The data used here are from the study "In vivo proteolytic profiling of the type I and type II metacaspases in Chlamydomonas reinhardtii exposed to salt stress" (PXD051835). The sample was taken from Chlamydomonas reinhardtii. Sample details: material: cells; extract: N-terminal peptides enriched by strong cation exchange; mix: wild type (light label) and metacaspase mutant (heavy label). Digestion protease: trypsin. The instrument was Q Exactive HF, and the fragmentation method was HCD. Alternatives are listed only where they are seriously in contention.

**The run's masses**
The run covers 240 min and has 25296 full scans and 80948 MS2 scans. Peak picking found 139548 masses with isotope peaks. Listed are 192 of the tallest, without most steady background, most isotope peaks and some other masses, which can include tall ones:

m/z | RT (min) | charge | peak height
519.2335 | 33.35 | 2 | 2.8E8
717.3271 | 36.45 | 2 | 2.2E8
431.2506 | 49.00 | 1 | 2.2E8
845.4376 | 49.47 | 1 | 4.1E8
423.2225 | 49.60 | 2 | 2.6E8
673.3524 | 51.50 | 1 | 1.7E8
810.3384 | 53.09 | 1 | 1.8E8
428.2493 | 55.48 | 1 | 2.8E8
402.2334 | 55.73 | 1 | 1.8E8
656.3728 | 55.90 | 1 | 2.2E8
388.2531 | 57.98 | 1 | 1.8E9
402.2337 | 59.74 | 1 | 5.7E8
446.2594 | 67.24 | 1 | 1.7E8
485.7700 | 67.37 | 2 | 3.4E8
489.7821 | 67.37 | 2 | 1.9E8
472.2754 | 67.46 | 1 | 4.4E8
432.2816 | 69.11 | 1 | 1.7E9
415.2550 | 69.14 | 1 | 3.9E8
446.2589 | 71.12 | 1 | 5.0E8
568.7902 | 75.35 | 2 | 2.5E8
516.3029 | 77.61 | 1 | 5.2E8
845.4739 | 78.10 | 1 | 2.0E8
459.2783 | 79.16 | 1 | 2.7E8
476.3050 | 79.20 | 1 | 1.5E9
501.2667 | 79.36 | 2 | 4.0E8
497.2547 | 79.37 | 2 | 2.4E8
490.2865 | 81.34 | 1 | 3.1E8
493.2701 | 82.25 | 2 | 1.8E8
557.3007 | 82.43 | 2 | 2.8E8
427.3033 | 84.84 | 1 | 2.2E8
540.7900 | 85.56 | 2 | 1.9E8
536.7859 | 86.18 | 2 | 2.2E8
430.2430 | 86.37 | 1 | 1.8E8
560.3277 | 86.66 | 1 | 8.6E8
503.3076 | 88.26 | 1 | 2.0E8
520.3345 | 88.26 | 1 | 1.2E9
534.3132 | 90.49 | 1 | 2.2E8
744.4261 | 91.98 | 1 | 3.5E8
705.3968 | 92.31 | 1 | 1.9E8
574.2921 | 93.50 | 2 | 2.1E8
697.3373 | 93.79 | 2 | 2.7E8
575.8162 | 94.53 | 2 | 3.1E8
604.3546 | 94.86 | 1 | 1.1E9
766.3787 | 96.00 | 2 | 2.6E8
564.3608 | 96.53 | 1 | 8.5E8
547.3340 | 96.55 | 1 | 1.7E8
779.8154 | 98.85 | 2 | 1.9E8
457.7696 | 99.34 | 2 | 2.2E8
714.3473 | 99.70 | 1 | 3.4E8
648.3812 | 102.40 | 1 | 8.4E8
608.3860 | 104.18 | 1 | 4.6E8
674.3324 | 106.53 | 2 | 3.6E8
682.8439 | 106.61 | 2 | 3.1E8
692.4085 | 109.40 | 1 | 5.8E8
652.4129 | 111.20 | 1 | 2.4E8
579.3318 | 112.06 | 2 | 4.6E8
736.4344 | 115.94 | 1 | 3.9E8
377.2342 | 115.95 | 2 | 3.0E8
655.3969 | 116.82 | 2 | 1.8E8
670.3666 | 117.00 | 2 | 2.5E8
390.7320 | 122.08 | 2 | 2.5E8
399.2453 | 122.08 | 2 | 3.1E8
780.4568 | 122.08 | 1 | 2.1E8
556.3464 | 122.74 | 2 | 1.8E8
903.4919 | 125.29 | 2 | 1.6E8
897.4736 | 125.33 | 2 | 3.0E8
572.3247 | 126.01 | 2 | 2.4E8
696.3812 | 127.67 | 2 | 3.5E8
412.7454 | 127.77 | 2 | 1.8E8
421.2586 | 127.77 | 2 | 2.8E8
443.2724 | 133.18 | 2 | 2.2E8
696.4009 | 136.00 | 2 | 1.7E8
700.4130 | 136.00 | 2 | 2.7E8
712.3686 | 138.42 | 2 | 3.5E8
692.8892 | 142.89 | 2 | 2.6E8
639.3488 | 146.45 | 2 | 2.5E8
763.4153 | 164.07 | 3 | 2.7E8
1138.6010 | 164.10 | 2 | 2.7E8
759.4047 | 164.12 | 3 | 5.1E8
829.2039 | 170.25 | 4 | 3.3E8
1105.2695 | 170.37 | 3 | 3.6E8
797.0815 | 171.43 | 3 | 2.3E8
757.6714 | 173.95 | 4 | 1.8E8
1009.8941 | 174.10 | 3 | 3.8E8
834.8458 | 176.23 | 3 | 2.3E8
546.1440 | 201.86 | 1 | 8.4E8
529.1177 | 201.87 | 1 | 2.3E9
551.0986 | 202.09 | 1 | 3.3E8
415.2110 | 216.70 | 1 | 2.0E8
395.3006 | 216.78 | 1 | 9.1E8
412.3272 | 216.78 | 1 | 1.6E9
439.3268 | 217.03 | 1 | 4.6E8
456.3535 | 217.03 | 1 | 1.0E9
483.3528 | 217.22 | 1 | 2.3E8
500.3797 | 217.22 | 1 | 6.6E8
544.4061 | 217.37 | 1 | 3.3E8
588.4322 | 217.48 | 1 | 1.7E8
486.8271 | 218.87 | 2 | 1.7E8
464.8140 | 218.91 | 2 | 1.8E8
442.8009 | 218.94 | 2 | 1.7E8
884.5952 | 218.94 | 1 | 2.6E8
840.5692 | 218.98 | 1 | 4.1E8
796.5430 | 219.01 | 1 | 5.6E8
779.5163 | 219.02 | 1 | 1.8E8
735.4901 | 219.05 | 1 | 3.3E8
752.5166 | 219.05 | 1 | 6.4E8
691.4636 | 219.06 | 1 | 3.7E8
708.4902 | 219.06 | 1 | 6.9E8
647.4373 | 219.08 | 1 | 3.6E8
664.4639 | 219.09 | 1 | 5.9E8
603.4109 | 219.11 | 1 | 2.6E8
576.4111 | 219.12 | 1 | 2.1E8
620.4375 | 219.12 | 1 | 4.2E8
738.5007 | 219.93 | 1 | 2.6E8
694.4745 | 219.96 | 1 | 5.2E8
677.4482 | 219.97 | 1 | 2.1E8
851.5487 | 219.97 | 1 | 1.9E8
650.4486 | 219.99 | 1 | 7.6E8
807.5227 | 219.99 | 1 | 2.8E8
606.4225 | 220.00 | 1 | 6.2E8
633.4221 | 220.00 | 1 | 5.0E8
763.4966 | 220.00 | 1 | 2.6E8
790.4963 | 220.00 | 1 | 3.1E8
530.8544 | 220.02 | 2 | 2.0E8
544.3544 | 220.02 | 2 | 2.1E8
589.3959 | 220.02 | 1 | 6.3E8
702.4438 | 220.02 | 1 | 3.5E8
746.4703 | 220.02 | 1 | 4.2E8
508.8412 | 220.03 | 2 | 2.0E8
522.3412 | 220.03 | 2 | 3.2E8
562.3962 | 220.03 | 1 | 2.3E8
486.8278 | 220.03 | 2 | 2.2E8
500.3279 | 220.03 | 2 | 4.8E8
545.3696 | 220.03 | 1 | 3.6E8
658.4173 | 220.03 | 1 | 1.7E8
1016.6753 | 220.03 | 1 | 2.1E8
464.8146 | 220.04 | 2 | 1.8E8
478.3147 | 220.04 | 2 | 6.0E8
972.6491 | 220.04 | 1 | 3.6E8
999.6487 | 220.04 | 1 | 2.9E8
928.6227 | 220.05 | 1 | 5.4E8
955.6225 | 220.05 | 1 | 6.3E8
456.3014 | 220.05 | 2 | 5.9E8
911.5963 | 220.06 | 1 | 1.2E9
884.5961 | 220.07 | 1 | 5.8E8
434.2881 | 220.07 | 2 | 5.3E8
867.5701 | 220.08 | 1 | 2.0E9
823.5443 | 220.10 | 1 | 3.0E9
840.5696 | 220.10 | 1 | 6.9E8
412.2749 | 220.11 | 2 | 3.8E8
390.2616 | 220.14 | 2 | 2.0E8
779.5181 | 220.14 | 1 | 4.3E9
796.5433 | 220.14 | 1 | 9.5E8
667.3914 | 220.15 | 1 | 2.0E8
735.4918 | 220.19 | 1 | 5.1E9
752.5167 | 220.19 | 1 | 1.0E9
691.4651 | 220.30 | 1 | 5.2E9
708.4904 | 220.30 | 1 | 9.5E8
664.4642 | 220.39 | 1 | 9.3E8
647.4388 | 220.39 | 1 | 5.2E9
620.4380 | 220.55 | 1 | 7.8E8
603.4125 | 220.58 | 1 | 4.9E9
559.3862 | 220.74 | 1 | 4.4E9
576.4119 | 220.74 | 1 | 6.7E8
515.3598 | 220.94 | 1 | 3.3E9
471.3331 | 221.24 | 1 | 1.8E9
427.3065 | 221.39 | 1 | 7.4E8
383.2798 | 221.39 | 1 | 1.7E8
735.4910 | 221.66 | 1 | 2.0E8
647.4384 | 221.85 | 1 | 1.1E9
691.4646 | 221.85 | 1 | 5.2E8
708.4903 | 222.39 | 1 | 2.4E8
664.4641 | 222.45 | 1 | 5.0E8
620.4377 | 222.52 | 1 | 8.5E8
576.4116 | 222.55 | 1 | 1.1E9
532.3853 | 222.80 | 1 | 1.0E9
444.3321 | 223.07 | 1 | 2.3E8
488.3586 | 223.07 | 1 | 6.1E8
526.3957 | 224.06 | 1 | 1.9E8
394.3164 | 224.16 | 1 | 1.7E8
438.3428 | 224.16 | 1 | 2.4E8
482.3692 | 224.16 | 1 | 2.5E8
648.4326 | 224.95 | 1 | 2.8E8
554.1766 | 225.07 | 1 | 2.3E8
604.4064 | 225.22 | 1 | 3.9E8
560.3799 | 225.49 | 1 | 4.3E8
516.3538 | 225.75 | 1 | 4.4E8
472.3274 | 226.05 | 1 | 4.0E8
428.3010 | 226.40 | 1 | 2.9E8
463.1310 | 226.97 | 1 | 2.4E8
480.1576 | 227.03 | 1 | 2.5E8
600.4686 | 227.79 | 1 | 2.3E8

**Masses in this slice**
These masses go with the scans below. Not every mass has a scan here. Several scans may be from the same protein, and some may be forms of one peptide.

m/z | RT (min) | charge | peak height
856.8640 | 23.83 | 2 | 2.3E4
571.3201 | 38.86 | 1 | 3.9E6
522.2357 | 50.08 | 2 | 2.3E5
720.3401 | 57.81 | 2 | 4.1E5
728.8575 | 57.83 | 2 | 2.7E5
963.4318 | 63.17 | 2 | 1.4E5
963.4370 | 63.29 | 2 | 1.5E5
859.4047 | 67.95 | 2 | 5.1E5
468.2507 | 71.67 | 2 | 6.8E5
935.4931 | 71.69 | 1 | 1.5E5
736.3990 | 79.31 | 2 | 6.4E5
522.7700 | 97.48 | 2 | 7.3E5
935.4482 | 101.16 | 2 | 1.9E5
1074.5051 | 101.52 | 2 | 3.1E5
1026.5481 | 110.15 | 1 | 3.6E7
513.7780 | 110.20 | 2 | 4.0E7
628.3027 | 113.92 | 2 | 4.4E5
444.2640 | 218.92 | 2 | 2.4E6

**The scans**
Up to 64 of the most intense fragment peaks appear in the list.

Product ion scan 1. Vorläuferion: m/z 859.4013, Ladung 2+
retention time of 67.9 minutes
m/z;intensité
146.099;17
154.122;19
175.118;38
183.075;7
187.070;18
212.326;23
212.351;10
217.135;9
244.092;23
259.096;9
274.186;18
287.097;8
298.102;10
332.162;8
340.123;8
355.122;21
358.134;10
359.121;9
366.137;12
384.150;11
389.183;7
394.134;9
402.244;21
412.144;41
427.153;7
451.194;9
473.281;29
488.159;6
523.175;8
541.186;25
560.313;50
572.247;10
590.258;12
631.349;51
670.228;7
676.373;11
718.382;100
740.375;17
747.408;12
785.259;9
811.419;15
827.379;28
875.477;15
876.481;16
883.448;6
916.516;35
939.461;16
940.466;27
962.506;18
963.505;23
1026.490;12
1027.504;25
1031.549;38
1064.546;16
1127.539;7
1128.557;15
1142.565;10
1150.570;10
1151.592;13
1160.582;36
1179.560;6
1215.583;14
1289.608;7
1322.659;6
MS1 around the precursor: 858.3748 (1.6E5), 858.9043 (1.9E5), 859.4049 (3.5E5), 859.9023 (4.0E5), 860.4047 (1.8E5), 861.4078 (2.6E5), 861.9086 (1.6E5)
Assigned peaks: 718.382 is y7 | 631.349 is y6 | 560.313 is y5 | 412.144 is b5-NH3 | 1031.549 is y9 | 175.118 is y1 | 1160.582 is y10 | 916.516 is y8 | 473.281 is y4 | 541.186 is b6-NH3 | 244.092 is internal-ADG | 355.122 is b4-NH3 | 402.244 is y3 | 274.186 is y2 | 187.070 is internal-AD | 1142.565 is y10-H2O | 298.102 is b3-NH3 | 785.259 is b8-NH3 | 183.075 is b2-NH3 | 670.228 is b7-NH3
Top candidate: QADGGEEDK(but)SASAQVR
Confidence in the match: 90%
Source protein: TFIIS N-terminal domain-containing protein (CHLRE_10g441000v5, A0A2K3DAI6)

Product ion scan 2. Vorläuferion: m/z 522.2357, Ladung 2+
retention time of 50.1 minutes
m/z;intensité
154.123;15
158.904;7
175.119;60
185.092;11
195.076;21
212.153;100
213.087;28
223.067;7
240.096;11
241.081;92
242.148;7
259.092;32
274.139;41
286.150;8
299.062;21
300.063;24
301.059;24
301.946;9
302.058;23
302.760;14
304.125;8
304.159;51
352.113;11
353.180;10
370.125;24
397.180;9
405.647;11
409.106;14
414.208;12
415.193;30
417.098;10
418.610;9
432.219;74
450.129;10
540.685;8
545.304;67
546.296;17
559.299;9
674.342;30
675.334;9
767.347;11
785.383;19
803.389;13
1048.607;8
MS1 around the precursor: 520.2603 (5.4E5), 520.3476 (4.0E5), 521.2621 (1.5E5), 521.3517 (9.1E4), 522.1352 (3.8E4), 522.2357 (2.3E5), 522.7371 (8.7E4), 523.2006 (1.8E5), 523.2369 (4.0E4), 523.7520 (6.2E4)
Assigned peaks: 241.081 is b2 | 432.219 is y3 | 545.304 is y4 | 175.119 is y1 | 304.159 is y2 | 259.092 is internal-EE | 415.193 is y3-NH3 | 674.342 is y5 | 213.087 is a2 | 370.125 is b3 | 785.383 is y6-H2O | 803.389 is y6 | 414.208 is y3-H2O | 352.113 is b3-H2O | 286.150 is y2-H2O | 223.067 is b2-H2O | 242.148 is internal-LQ
Top candidate: (pyro)-QEEELQER
Confidence in the match: 99%
Source protein: Centriole protein (CrSAS-6, A9CQL4)

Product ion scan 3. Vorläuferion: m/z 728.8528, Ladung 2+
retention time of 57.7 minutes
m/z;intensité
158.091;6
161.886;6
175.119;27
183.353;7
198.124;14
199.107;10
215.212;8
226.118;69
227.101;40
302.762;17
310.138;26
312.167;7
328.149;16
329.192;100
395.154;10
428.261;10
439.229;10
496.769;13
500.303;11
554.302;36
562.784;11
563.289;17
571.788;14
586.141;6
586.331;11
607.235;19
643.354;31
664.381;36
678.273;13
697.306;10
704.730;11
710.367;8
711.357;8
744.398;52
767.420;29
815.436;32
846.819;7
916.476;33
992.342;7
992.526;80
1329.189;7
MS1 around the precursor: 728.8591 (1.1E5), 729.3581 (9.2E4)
Assigned peaks: 329.192 is y3 | 744.398 is y8 | 227.101 is internal-EP | 916.476 is y10 | 815.436 is y9 | 643.354 is y7 | 175.119 is y1 | 310.138 is internal-PET-H2O | 328.149 is internal-PET | 571.788 is y12(2+) | 562.784 is y12-H2O(2+) | 586.331 is y6 | 395.154 is b4-NH3 | 428.261 is y4 | 199.107 is internal-EP-CO | 312.167 is y3-NH3 | 158.091 is a2
Top candidate: QGEPETATGGTVPGR
Confidence in the match: 99%
Source protein: Mce/MlaD domain-containing protein (CHLRE_09g395028v5, A0A2K3DEI5)

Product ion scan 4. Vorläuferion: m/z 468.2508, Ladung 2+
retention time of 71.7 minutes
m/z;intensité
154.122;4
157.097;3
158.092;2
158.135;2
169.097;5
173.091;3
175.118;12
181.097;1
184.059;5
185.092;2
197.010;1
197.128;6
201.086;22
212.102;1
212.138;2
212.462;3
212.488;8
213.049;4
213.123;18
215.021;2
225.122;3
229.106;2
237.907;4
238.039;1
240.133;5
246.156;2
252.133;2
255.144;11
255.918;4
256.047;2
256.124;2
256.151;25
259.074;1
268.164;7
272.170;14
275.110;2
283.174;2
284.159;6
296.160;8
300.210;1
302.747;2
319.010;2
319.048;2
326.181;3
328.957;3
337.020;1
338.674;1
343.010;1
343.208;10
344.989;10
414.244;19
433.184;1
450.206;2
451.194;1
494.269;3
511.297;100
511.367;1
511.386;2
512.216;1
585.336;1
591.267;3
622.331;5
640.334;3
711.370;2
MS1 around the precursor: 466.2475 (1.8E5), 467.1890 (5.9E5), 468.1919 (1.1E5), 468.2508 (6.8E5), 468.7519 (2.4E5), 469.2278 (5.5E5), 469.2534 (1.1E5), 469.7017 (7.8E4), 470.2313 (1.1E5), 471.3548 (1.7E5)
Assigned peaks: 511.297 is y5 | 256.151 is y5(2+) | 201.086 is internal-AE | 414.244 is y4 | 272.170 is y2 | 175.118 is y1 | 255.144 is y2-NH3 | 343.208 is y3 | 296.160 is b3 | 268.164 is a3 | 197.128 is a2 | 169.097 is internal-PA | 240.133 is internal-PAA | 622.331 is y6-H2O | 173.091 is internal-AE-CO | 225.122 is b2 | 326.181 is y3-NH3 | 640.334 is y6 | 494.269 is y5-NH3 | 711.370 is y7 | 158.092 is y1-NH3
Top candidate: (pyro)-QLAEPAAPR
Confidence in the match: 99%
Source protein: C-terminal processing peptidase (CHLRE_10g420550v5, A0A2K3D954)

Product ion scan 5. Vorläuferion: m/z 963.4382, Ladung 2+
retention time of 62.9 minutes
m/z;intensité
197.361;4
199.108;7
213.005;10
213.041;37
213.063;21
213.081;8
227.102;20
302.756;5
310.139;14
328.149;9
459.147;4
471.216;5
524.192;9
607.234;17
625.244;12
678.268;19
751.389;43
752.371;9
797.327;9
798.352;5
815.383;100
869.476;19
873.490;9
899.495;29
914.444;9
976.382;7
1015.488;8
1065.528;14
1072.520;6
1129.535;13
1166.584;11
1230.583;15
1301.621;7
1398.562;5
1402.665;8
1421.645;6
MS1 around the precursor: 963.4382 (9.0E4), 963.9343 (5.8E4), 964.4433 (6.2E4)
Assigned peaks: 815.383 is y8 | 227.102 is internal-EP | 678.268 is b7-H2O | 607.234 is b6-H2O | 1230.583 is y13 | 310.139 is internal-PET-H2O | 1129.535 is y12 | 625.244 is b6 | 1166.584 is y13-CH4SO | 914.444 is y9 | 328.149 is internal-PET | 797.327 is b8 | 524.192 is b5 | 1015.488 is y10 | 1402.665 is y15 | 1301.621 is y14 | 199.108 is internal-EP-CO | 1421.645 is b15 | 1072.520 is y11 | 798.352 is y8-NH3
Top candidate: (pyro)-QGEPETATGGTVPGRGPM(ox)QG
Confidence in the match: 90%
Source protein: Mce/MlaD domain-containing protein (CHLRE_09g395028v5, A0A2K3DEI5)

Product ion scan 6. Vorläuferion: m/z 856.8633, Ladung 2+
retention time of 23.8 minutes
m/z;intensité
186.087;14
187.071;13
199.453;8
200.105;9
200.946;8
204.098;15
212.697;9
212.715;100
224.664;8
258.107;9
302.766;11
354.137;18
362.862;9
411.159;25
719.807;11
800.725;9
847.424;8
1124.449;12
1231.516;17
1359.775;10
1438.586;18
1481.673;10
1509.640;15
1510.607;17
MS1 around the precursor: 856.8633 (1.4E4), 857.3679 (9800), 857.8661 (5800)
Assigned peaks: 411.159 is b6 | 1438.586 is b17 | 354.137 is b5 | 1231.516 is y13 | 1509.640 is b18 | 204.098 is y2 | 186.087 is y2-H2O | 187.071 is y2-NH3 | 1124.449 is b14 | 719.807 is b17(2+) | 258.107 is y3-NH3
Top candidate: (pyro)-QGGAGGAGGGGREEGQEAQG
Confidence in the match: 90%
Source protein: OCEL domain-containing protein (CHLRE_17g735850v5, A0A2K3CRD7)

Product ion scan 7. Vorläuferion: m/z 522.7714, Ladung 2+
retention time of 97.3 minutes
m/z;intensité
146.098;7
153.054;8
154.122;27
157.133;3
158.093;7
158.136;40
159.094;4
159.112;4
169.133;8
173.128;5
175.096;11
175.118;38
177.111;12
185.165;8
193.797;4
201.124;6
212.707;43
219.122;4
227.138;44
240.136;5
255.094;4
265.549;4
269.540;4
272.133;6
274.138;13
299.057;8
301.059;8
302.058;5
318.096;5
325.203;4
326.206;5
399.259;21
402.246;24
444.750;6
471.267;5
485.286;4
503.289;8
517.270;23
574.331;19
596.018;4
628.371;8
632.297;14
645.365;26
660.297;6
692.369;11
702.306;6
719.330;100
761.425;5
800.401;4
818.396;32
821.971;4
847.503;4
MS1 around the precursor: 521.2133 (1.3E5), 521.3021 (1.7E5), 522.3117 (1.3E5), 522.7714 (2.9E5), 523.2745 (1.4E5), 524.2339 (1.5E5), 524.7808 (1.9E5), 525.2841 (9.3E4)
Assigned peaks: 719.330 is y6 | 227.138 is b2 | 175.118 is y1 | 818.396 is y7 | 402.246 is y3 | 517.270 is y4 | 632.297 is y5 | 158.093 is y1-NH3 | 272.133 is y2-NH3 | 702.306 is y6-NH3 | 326.206 is b3
Top candidate: (ac)-ALVSDDLNR
Confidence in the match: 99%
Source protein: Uncharacterized protein (CHLRE_16g674600v5, A0A2K3CVH4)

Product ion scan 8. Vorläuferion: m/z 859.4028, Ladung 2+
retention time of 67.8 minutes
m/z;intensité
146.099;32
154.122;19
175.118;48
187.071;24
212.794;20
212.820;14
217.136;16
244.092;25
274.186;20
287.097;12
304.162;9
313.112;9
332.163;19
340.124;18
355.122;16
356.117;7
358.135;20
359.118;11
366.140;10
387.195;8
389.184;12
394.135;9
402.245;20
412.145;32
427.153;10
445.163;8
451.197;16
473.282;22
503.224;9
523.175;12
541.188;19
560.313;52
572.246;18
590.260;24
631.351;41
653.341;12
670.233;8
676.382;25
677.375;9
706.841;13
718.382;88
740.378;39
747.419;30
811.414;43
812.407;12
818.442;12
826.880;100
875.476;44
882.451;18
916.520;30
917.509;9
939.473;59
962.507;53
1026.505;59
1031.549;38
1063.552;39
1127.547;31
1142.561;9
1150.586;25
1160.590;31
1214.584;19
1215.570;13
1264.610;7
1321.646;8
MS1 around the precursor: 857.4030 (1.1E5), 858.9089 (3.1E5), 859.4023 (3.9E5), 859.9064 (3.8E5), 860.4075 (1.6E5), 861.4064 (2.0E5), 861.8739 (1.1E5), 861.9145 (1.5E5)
The same precursor as scan 1 and at about the same time. Recurring here: that scan's y3, y4, y5, y6, y7, y8, y9 and y10.
Assigned peaks: 718.382 is y7 | 560.313 is y5 | 175.118 is y1 | 631.351 is y6 | 1031.549 is y9 | 412.145 is b5-NH3 | 1160.590 is y10 | 916.520 is y8 | 244.092 is internal-ADG | 473.282 is y4 | 402.245 is y3 | 274.186 is y2 | 541.188 is b6-NH3 | 355.122 is b4-NH3 | 359.118 is internal-DGGE | 670.233 is b7-NH3
Top candidate: QADGGEEDK(but)SASAQVR
Confidence in the match: 90%
Source protein: TFIIS N-terminal domain-containing protein (CHLRE_10g441000v5, A0A2K3DAI6)

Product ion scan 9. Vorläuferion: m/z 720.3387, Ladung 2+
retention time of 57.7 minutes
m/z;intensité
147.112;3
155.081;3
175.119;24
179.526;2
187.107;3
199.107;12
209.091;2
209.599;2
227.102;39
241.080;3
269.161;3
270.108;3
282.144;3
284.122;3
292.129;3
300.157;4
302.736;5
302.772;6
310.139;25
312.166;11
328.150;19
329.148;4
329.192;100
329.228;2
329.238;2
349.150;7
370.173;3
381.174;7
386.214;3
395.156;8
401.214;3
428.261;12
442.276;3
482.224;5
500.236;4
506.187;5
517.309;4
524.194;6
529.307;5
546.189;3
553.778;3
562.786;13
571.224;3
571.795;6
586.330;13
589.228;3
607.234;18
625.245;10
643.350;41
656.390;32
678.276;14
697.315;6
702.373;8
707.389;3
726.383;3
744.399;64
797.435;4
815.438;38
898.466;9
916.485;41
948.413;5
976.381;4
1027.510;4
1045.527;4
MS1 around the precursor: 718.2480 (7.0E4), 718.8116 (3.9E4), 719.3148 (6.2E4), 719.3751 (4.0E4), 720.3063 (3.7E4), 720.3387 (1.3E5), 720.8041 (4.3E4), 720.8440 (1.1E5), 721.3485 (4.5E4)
Relative to scan 3, the neutral mass is about 17.03 Da lighter. Shared peaks include that scan's y3, y4, y6, y7, y8, y9, y10 and y12(2+).
Assigned peaks: 329.192 is y3 | 744.399 is y8 | 643.350 is y7 | 916.485 is y10 | 227.102 is internal-EP | 815.438 is y9 | 310.139 is internal-PET-H2O | 175.119 is y1 | 328.150 is internal-PET | 607.234 is b6-H2O | 678.276 is b7-H2O | 562.786 is y12-H2O(2+) | 586.330 is y6 | 428.261 is y4 | 199.107 is internal-EP-CO | 312.166 is y3-NH3 | 625.245 is b6 | 898.466 is y10-H2O | 395.156 is b4 | 571.795 is y12(2+) | 524.194 is b5 | 529.307 is y5 | 506.187 is b5-H2O | 1027.510 is y11-H2O | 1045.527 is y11 | 500.236 is internal-PETAT | 726.383 is y8-H2O | 270.108 is a3 | 155.081 is internal-PG | 284.122 is internal-GEP | 209.091 is internal-EP-H2O
Top candidate: (pyro)-QGEPETATGGTVPGR
Confidence in the match: 99%
Source protein: Mce/MlaD domain-containing protein (CHLRE_09g395028v5, A0A2K3DEI5)

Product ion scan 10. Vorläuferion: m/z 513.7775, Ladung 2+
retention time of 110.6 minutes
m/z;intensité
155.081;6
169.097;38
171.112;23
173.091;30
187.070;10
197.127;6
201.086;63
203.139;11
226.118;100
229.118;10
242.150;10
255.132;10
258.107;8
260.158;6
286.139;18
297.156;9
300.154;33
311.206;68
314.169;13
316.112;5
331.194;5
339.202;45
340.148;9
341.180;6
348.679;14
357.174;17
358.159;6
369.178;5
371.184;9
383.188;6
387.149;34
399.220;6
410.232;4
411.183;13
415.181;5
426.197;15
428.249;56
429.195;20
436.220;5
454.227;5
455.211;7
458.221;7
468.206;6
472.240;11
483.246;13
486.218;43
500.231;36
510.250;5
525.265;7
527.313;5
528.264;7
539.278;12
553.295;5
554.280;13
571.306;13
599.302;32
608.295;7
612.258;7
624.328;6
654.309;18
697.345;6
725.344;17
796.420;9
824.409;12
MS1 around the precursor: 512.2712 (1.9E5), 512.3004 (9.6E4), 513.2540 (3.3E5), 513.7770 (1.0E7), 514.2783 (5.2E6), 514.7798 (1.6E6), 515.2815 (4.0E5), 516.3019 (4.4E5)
Assigned peaks: 226.118 is internal-PAG | 201.086 is b2 | 428.249 is y5 | 339.202 is internal-AVPA | 500.231 is b5 | 300.154 is internal-IDA | 599.302 is b6 | 173.091 is a2 | 429.195 is b4 | 286.139 is internal-DAV | 571.306 is a6 | 411.183 is b4-H2O | 314.169 is b3 | 824.409 is b9 | 203.139 is y2 | 472.240 is a5 | 242.150 is y3-H2O | 340.148 is internal-EID-H2O | 796.420 is a9 | 383.188 is internal-DAVP | 260.158 is y3 | 399.220 is internal-IDAV | 358.159 is internal-EID | 527.313 is y6 | 331.194 is y4
Top candidate: AEIDAVPAGIA
Confidence in the match: 99%
Source protein: Clp ATPase C-terminal domain-containing protein (CHLRE_02g143307v5, A0A2K3E4J3)

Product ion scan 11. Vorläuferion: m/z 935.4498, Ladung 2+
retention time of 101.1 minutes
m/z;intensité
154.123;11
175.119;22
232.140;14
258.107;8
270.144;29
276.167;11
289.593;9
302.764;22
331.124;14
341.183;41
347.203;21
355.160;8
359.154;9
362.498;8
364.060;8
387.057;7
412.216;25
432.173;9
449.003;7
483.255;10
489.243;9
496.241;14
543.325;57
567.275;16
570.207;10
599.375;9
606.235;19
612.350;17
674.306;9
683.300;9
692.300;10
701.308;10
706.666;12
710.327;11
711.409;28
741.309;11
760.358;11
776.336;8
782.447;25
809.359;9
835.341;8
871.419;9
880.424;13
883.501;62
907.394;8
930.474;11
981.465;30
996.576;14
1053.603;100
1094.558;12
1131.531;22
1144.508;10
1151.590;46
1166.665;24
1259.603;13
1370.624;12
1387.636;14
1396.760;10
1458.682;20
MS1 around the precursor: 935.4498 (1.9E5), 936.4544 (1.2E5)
Assigned peaks: 1053.603 is y11-H3PO4 | 883.501 is y9-H3PO4 | 543.325 is y5 | 1151.590 is y11 | 981.465 is y9 | 711.409 is y7-H3PO4 | 782.447 is y8-H3PO4 | 175.119 is y1 | 347.203 is y3 | 606.235 is b6 | 612.350 is y6-H3PO4 | 996.576 is y10-H3PO4 | 331.124 is internal-TND | 880.424 is y8 | 1094.558 is y10 | 276.167 is y2 | 710.327 is y6 | 701.308 is b7-H2O | 692.300 is y6-H2O | 359.154 is b4-H2O | 432.173 is internal-TTND | 871.419 is b9-H2O | 776.336 is b8 | 258.107 is b3-H2O
Top candidate: SSTTNDIGITAVS(ph)PVATR
Confidence in the match: 99%
Source protein: Uncharacterized protein (CHLRE_01g011400v5, A0A2K3E5G1)

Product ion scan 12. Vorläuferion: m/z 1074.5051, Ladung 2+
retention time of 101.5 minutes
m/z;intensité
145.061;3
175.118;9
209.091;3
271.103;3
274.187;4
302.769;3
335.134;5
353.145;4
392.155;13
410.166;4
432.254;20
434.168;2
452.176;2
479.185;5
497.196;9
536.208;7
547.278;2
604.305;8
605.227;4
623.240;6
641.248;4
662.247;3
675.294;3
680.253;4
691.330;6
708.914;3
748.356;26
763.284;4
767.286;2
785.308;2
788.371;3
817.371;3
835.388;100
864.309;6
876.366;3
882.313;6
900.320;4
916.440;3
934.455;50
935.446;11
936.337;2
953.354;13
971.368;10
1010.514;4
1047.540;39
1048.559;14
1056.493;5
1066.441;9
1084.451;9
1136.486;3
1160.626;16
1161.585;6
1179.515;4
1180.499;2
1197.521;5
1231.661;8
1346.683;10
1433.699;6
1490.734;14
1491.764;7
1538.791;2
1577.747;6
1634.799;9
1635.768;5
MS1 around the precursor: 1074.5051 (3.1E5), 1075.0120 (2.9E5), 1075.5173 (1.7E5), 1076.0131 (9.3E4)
Assigned peaks: 835.388 is y9 | 934.455 is y10 | 1047.540 is y11 | 748.356 is y8 | 432.254 is y4 | 1160.626 is y12 | 1490.734 is y16 | 1346.683 is y14 | 971.368 is b12-NH3 | 1634.799 is y18 | 175.118 is y1 | 1084.451 is b13-NH3 | 497.196 is b6-NH3 | 1231.661 is y13 | 604.305 is y6 | 1433.699 is y15 | 691.330 is y7 | 1197.521 is b14-NH3 | 410.166 is b5-NH3 | 641.248 is b8-NH3 | 274.187 is y2 | 353.145 is b4-NH3 | 900.320 is b11-NH3 | 817.371 is y9-H2O | 209.091 is b2-NH3 | 145.061 is internal-GS | 916.440 is y10-H2O | 785.308 is b10-NH3 | 547.278 is y5
Top candidate: QPGSGSGSGSDALLVSGSGDGTVR
Confidence in the match: 99%
Source protein: tRNA (guanine-N(7)-)-methyltransferase non-catalytic subunit (CHLRE_08g374800v5, A0A2K3DHL4)

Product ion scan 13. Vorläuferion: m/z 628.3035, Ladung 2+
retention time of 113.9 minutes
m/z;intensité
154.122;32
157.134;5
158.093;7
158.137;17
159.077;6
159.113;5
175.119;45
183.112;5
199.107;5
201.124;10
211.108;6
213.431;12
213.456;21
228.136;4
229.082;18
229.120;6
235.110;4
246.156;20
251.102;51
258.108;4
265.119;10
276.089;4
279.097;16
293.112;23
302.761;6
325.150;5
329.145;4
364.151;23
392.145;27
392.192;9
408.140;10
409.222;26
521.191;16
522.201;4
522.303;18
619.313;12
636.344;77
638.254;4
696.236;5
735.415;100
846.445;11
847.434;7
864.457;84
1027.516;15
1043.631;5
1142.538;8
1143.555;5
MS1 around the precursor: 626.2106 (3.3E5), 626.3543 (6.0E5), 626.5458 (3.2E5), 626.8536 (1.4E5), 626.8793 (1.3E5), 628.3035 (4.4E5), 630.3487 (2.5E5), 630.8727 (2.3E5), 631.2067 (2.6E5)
Assigned peaks: 735.415 is y6 | 864.457 is y7 | 636.344 is y5 | 251.102 is internal-DY-CO | 175.119 is y1 | 392.145 is b3 | 409.222 is y3 | 293.112 is internal-YE | 364.151 is a3 | 246.156 is y2 | 522.303 is y4 | 229.082 is b2 | 279.097 is internal-DY | 521.191 is b4 | 1027.516 is y8 | 619.313 is y5-NH3 | 846.445 is y7-H2O | 408.140 is internal-DYE | 265.119 is internal-YE-CO | 201.124 is internal-EV-CO | 392.192 is y3-NH3 | 1142.538 is y9 | 158.093 is y1-NH3 | 847.434 is y7-NH3 | 211.108 is internal-EV-H2O | 229.120 is internal-EV | 228.136 is internal-NL | 235.110 is internal-YA
Top candidate: (ac)-ADYEVNLYAR
Confidence in the match: 99%
Source protein: CobW C-terminal domain-containing protein (CHLRE_03g175700v5, A0A2K3DXD6)

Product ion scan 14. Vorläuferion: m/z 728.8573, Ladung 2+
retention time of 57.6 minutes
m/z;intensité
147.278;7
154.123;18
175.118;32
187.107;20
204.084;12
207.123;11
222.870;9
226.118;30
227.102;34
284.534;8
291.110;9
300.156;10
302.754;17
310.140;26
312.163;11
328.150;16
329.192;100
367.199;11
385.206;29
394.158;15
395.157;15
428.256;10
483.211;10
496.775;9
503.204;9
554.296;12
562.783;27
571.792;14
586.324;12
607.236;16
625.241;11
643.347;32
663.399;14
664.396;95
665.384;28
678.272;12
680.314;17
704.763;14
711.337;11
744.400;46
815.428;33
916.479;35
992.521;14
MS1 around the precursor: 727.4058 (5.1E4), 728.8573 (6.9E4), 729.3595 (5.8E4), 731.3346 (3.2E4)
The same precursor as scan 3 and at about the same time. Shared peaks include that scan's y3, y4, y6, y7, y8, y9, y10 and y12(2+).
Assigned peaks: 329.192 is y3 | 744.400 is y8 | 916.479 is y10 | 227.102 is internal-EP | 815.428 is y9 | 175.118 is y1 | 643.347 is y7 | 562.783 is y12-H2O(2+) | 310.140 is internal-PET-H2O | 328.150 is internal-PET | 395.157 is b4-NH3 | 571.792 is y12(2+) | 586.324 is y6 | 312.163 is y3-NH3 | 625.241 is b6-NH3 | 428.256 is y4
Top candidate: QGEPETATGGTVPGR
Confidence in the match: 99%
Source protein: Mce/MlaD domain-containing protein (CHLRE_09g395028v5, A0A2K3DEI5)

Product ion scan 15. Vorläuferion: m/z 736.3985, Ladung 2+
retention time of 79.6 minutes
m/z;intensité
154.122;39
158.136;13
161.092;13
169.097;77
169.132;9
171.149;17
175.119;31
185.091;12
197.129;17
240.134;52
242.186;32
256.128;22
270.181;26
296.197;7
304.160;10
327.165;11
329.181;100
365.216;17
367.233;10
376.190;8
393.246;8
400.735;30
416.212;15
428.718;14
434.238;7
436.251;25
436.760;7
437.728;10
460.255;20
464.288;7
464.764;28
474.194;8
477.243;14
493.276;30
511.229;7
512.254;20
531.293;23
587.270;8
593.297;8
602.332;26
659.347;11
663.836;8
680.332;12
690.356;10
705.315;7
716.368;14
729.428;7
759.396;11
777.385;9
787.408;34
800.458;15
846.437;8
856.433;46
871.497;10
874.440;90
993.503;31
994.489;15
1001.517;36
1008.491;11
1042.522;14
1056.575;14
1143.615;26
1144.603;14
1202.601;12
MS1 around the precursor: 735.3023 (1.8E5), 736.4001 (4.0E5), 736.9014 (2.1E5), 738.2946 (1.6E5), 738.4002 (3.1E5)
Assigned peaks: 329.181 is y4 | 240.134 is internal-PAA | 242.186 is a2 | 493.276 is b11(2+) | 400.735 is b8(2+) | 464.764 is b10(2+) | 270.181 is b2 | 1143.615 is b13 | 436.251 is b9(2+) | 531.293 is internal-PPPPAA | 256.128 is internal-ASP | 460.255 is internal-PPPPA | 171.149 is a1 | 416.212 is y5 | 800.458 is b8 | 1056.575 is b12 | 161.092 is y2 | 1202.601 is y15 | 327.165 is internal-ASPA | 1008.491 is y13 | 367.233 is b3 | 871.497 is b9 | 464.288 is b4 | 729.428 is b7 | 434.238 is internal-PPPAA
Top candidate: K(but)APPPPAAAGGASPAAA
Confidence in the match: 90%
Source protein: Sugar phosphate transporter domain-containing protein (CHLRE_01g045550v5, A8HN02)

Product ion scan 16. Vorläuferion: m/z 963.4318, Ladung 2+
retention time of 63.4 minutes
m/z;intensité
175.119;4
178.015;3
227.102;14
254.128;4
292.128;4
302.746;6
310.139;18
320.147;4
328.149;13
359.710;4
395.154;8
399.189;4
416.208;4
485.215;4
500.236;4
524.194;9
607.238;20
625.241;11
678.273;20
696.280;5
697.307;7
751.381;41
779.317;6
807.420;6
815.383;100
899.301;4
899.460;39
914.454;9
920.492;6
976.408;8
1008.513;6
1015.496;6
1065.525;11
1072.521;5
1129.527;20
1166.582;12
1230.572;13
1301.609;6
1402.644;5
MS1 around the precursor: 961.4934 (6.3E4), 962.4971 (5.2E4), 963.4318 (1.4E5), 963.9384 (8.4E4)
Same precursor as scan 5 and at about the same time. Shared peaks include scan 5's y8, y9, y10, y11, y12, y13, y14 and y15.
Assigned peaks: 815.383 is y8 | 751.381 is y8-CH4SO | 607.238 is b6-H2O | 678.273 is b7-H2O | 1129.527 is y12 | 310.139 is internal-PET-H2O | 227.102 is internal-EP | 1230.572 is y13 | 328.149 is internal-PET | 1166.582 is y13-CH4SO | 625.241 is b6 | 524.194 is b5 | 914.454 is y9 | 395.154 is b4 | 1301.609 is y14 | 1008.513 is y11-CH4SO | 779.317 is b8-H2O | 1015.496 is y10 | 696.280 is b7 | 1072.521 is y11 | 1402.644 is y15 | 500.236 is internal-PETAT
Top candidate: (pyro)-QGEPETATGGTVPGRGPM(ox)QG
Confidence in the match: 90%
Source protein: Mce/MlaD domain-containing protein (CHLRE_09g395028v5, A0A2K3DEI5)

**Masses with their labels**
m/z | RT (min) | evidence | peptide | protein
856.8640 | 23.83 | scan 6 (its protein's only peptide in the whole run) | (pyro)-QGGAGGAGGGGREEGQEAQG | OCEL domain-containing protein (A0A2K3CRD7) (rests on one peptide)
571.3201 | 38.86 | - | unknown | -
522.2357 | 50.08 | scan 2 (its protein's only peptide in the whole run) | (pyro)-QEEELQER | CrSAS-6 (rests on one peptide)
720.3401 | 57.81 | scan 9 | (pyro)-QGEPETATGGTVPGR | Mce/MlaD domain-containing protein (A0A2K3DEI5)
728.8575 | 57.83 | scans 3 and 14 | QGEPETATGGTVPGR | Mce/MlaD domain-containing protein (A0A2K3DEI5)
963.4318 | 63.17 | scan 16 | (pyro)-QGEPETATGGTVPGRGPM(ox)QG | Mce/MlaD domain-containing protein (A0A2K3DEI5)
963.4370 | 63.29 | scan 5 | (pyro)-QGEPETATGGTVPGRGPM(ox)QG | Mce/MlaD domain-containing protein (A0A2K3DEI5)
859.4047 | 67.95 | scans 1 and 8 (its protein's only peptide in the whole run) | QADGGEEDK(but)SASAQVR | TFIIS N-terminal domain-containing protein (A0A2K3DAI6) (rests on one peptide)
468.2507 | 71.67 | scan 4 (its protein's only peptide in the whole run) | (pyro)-QLAEPAAPR | C-terminal processing peptidase (A0A2K3D954) (rests on one peptide)
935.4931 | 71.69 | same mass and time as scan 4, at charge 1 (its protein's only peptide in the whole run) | (pyro)-QLAEPAAPR | C-terminal processing peptidase (A0A2K3D954) (rests on one peptide)
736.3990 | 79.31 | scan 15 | K(but)APPPPAAAGGASPAAA | Sugar phosphate transporter domain-containing protein (A8HN02)
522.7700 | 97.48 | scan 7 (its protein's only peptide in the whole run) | (ac)-ALVSDDLNR | Uncharacterized protein (A0A2K3CVH4) (rests on one peptide)
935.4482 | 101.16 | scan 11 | SSTTNDIGITAVS(ph)PVATR | Uncharacterized protein (A0A2K3E5G1)
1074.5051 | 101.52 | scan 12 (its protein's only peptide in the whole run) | QPGSGSGSGSDALLVSGSGDGTVR | tRNA (guanine-N(7)-)-methyltransferase non-catalytic subunit (A0A2K3DHL4) (rests on one peptide)
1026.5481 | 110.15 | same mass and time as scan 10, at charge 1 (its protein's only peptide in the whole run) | AEIDAVPAGIA | Clp ATPase C-terminal domain-containing protein (A0A2K3E4J3) (rests on one peptide)
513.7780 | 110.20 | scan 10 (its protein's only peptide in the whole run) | AEIDAVPAGIA | Clp ATPase C-terminal domain-containing protein (A0A2K3E4J3) (rests on one peptide)
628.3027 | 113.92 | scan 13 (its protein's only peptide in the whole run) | (ac)-ADYEVNLYAR | CobW C-terminal domain-containing protein (A0A2K3DXD6) (rests on one peptide)
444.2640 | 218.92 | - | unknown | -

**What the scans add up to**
- Scans 3, 5, 9, 14 and 16: 2 peptides of Mce/MlaD domain-containing protein (CHLRE_09g395028v5, A0A2K3DEI5). These scans cover residues 409-428 of its 428 residues.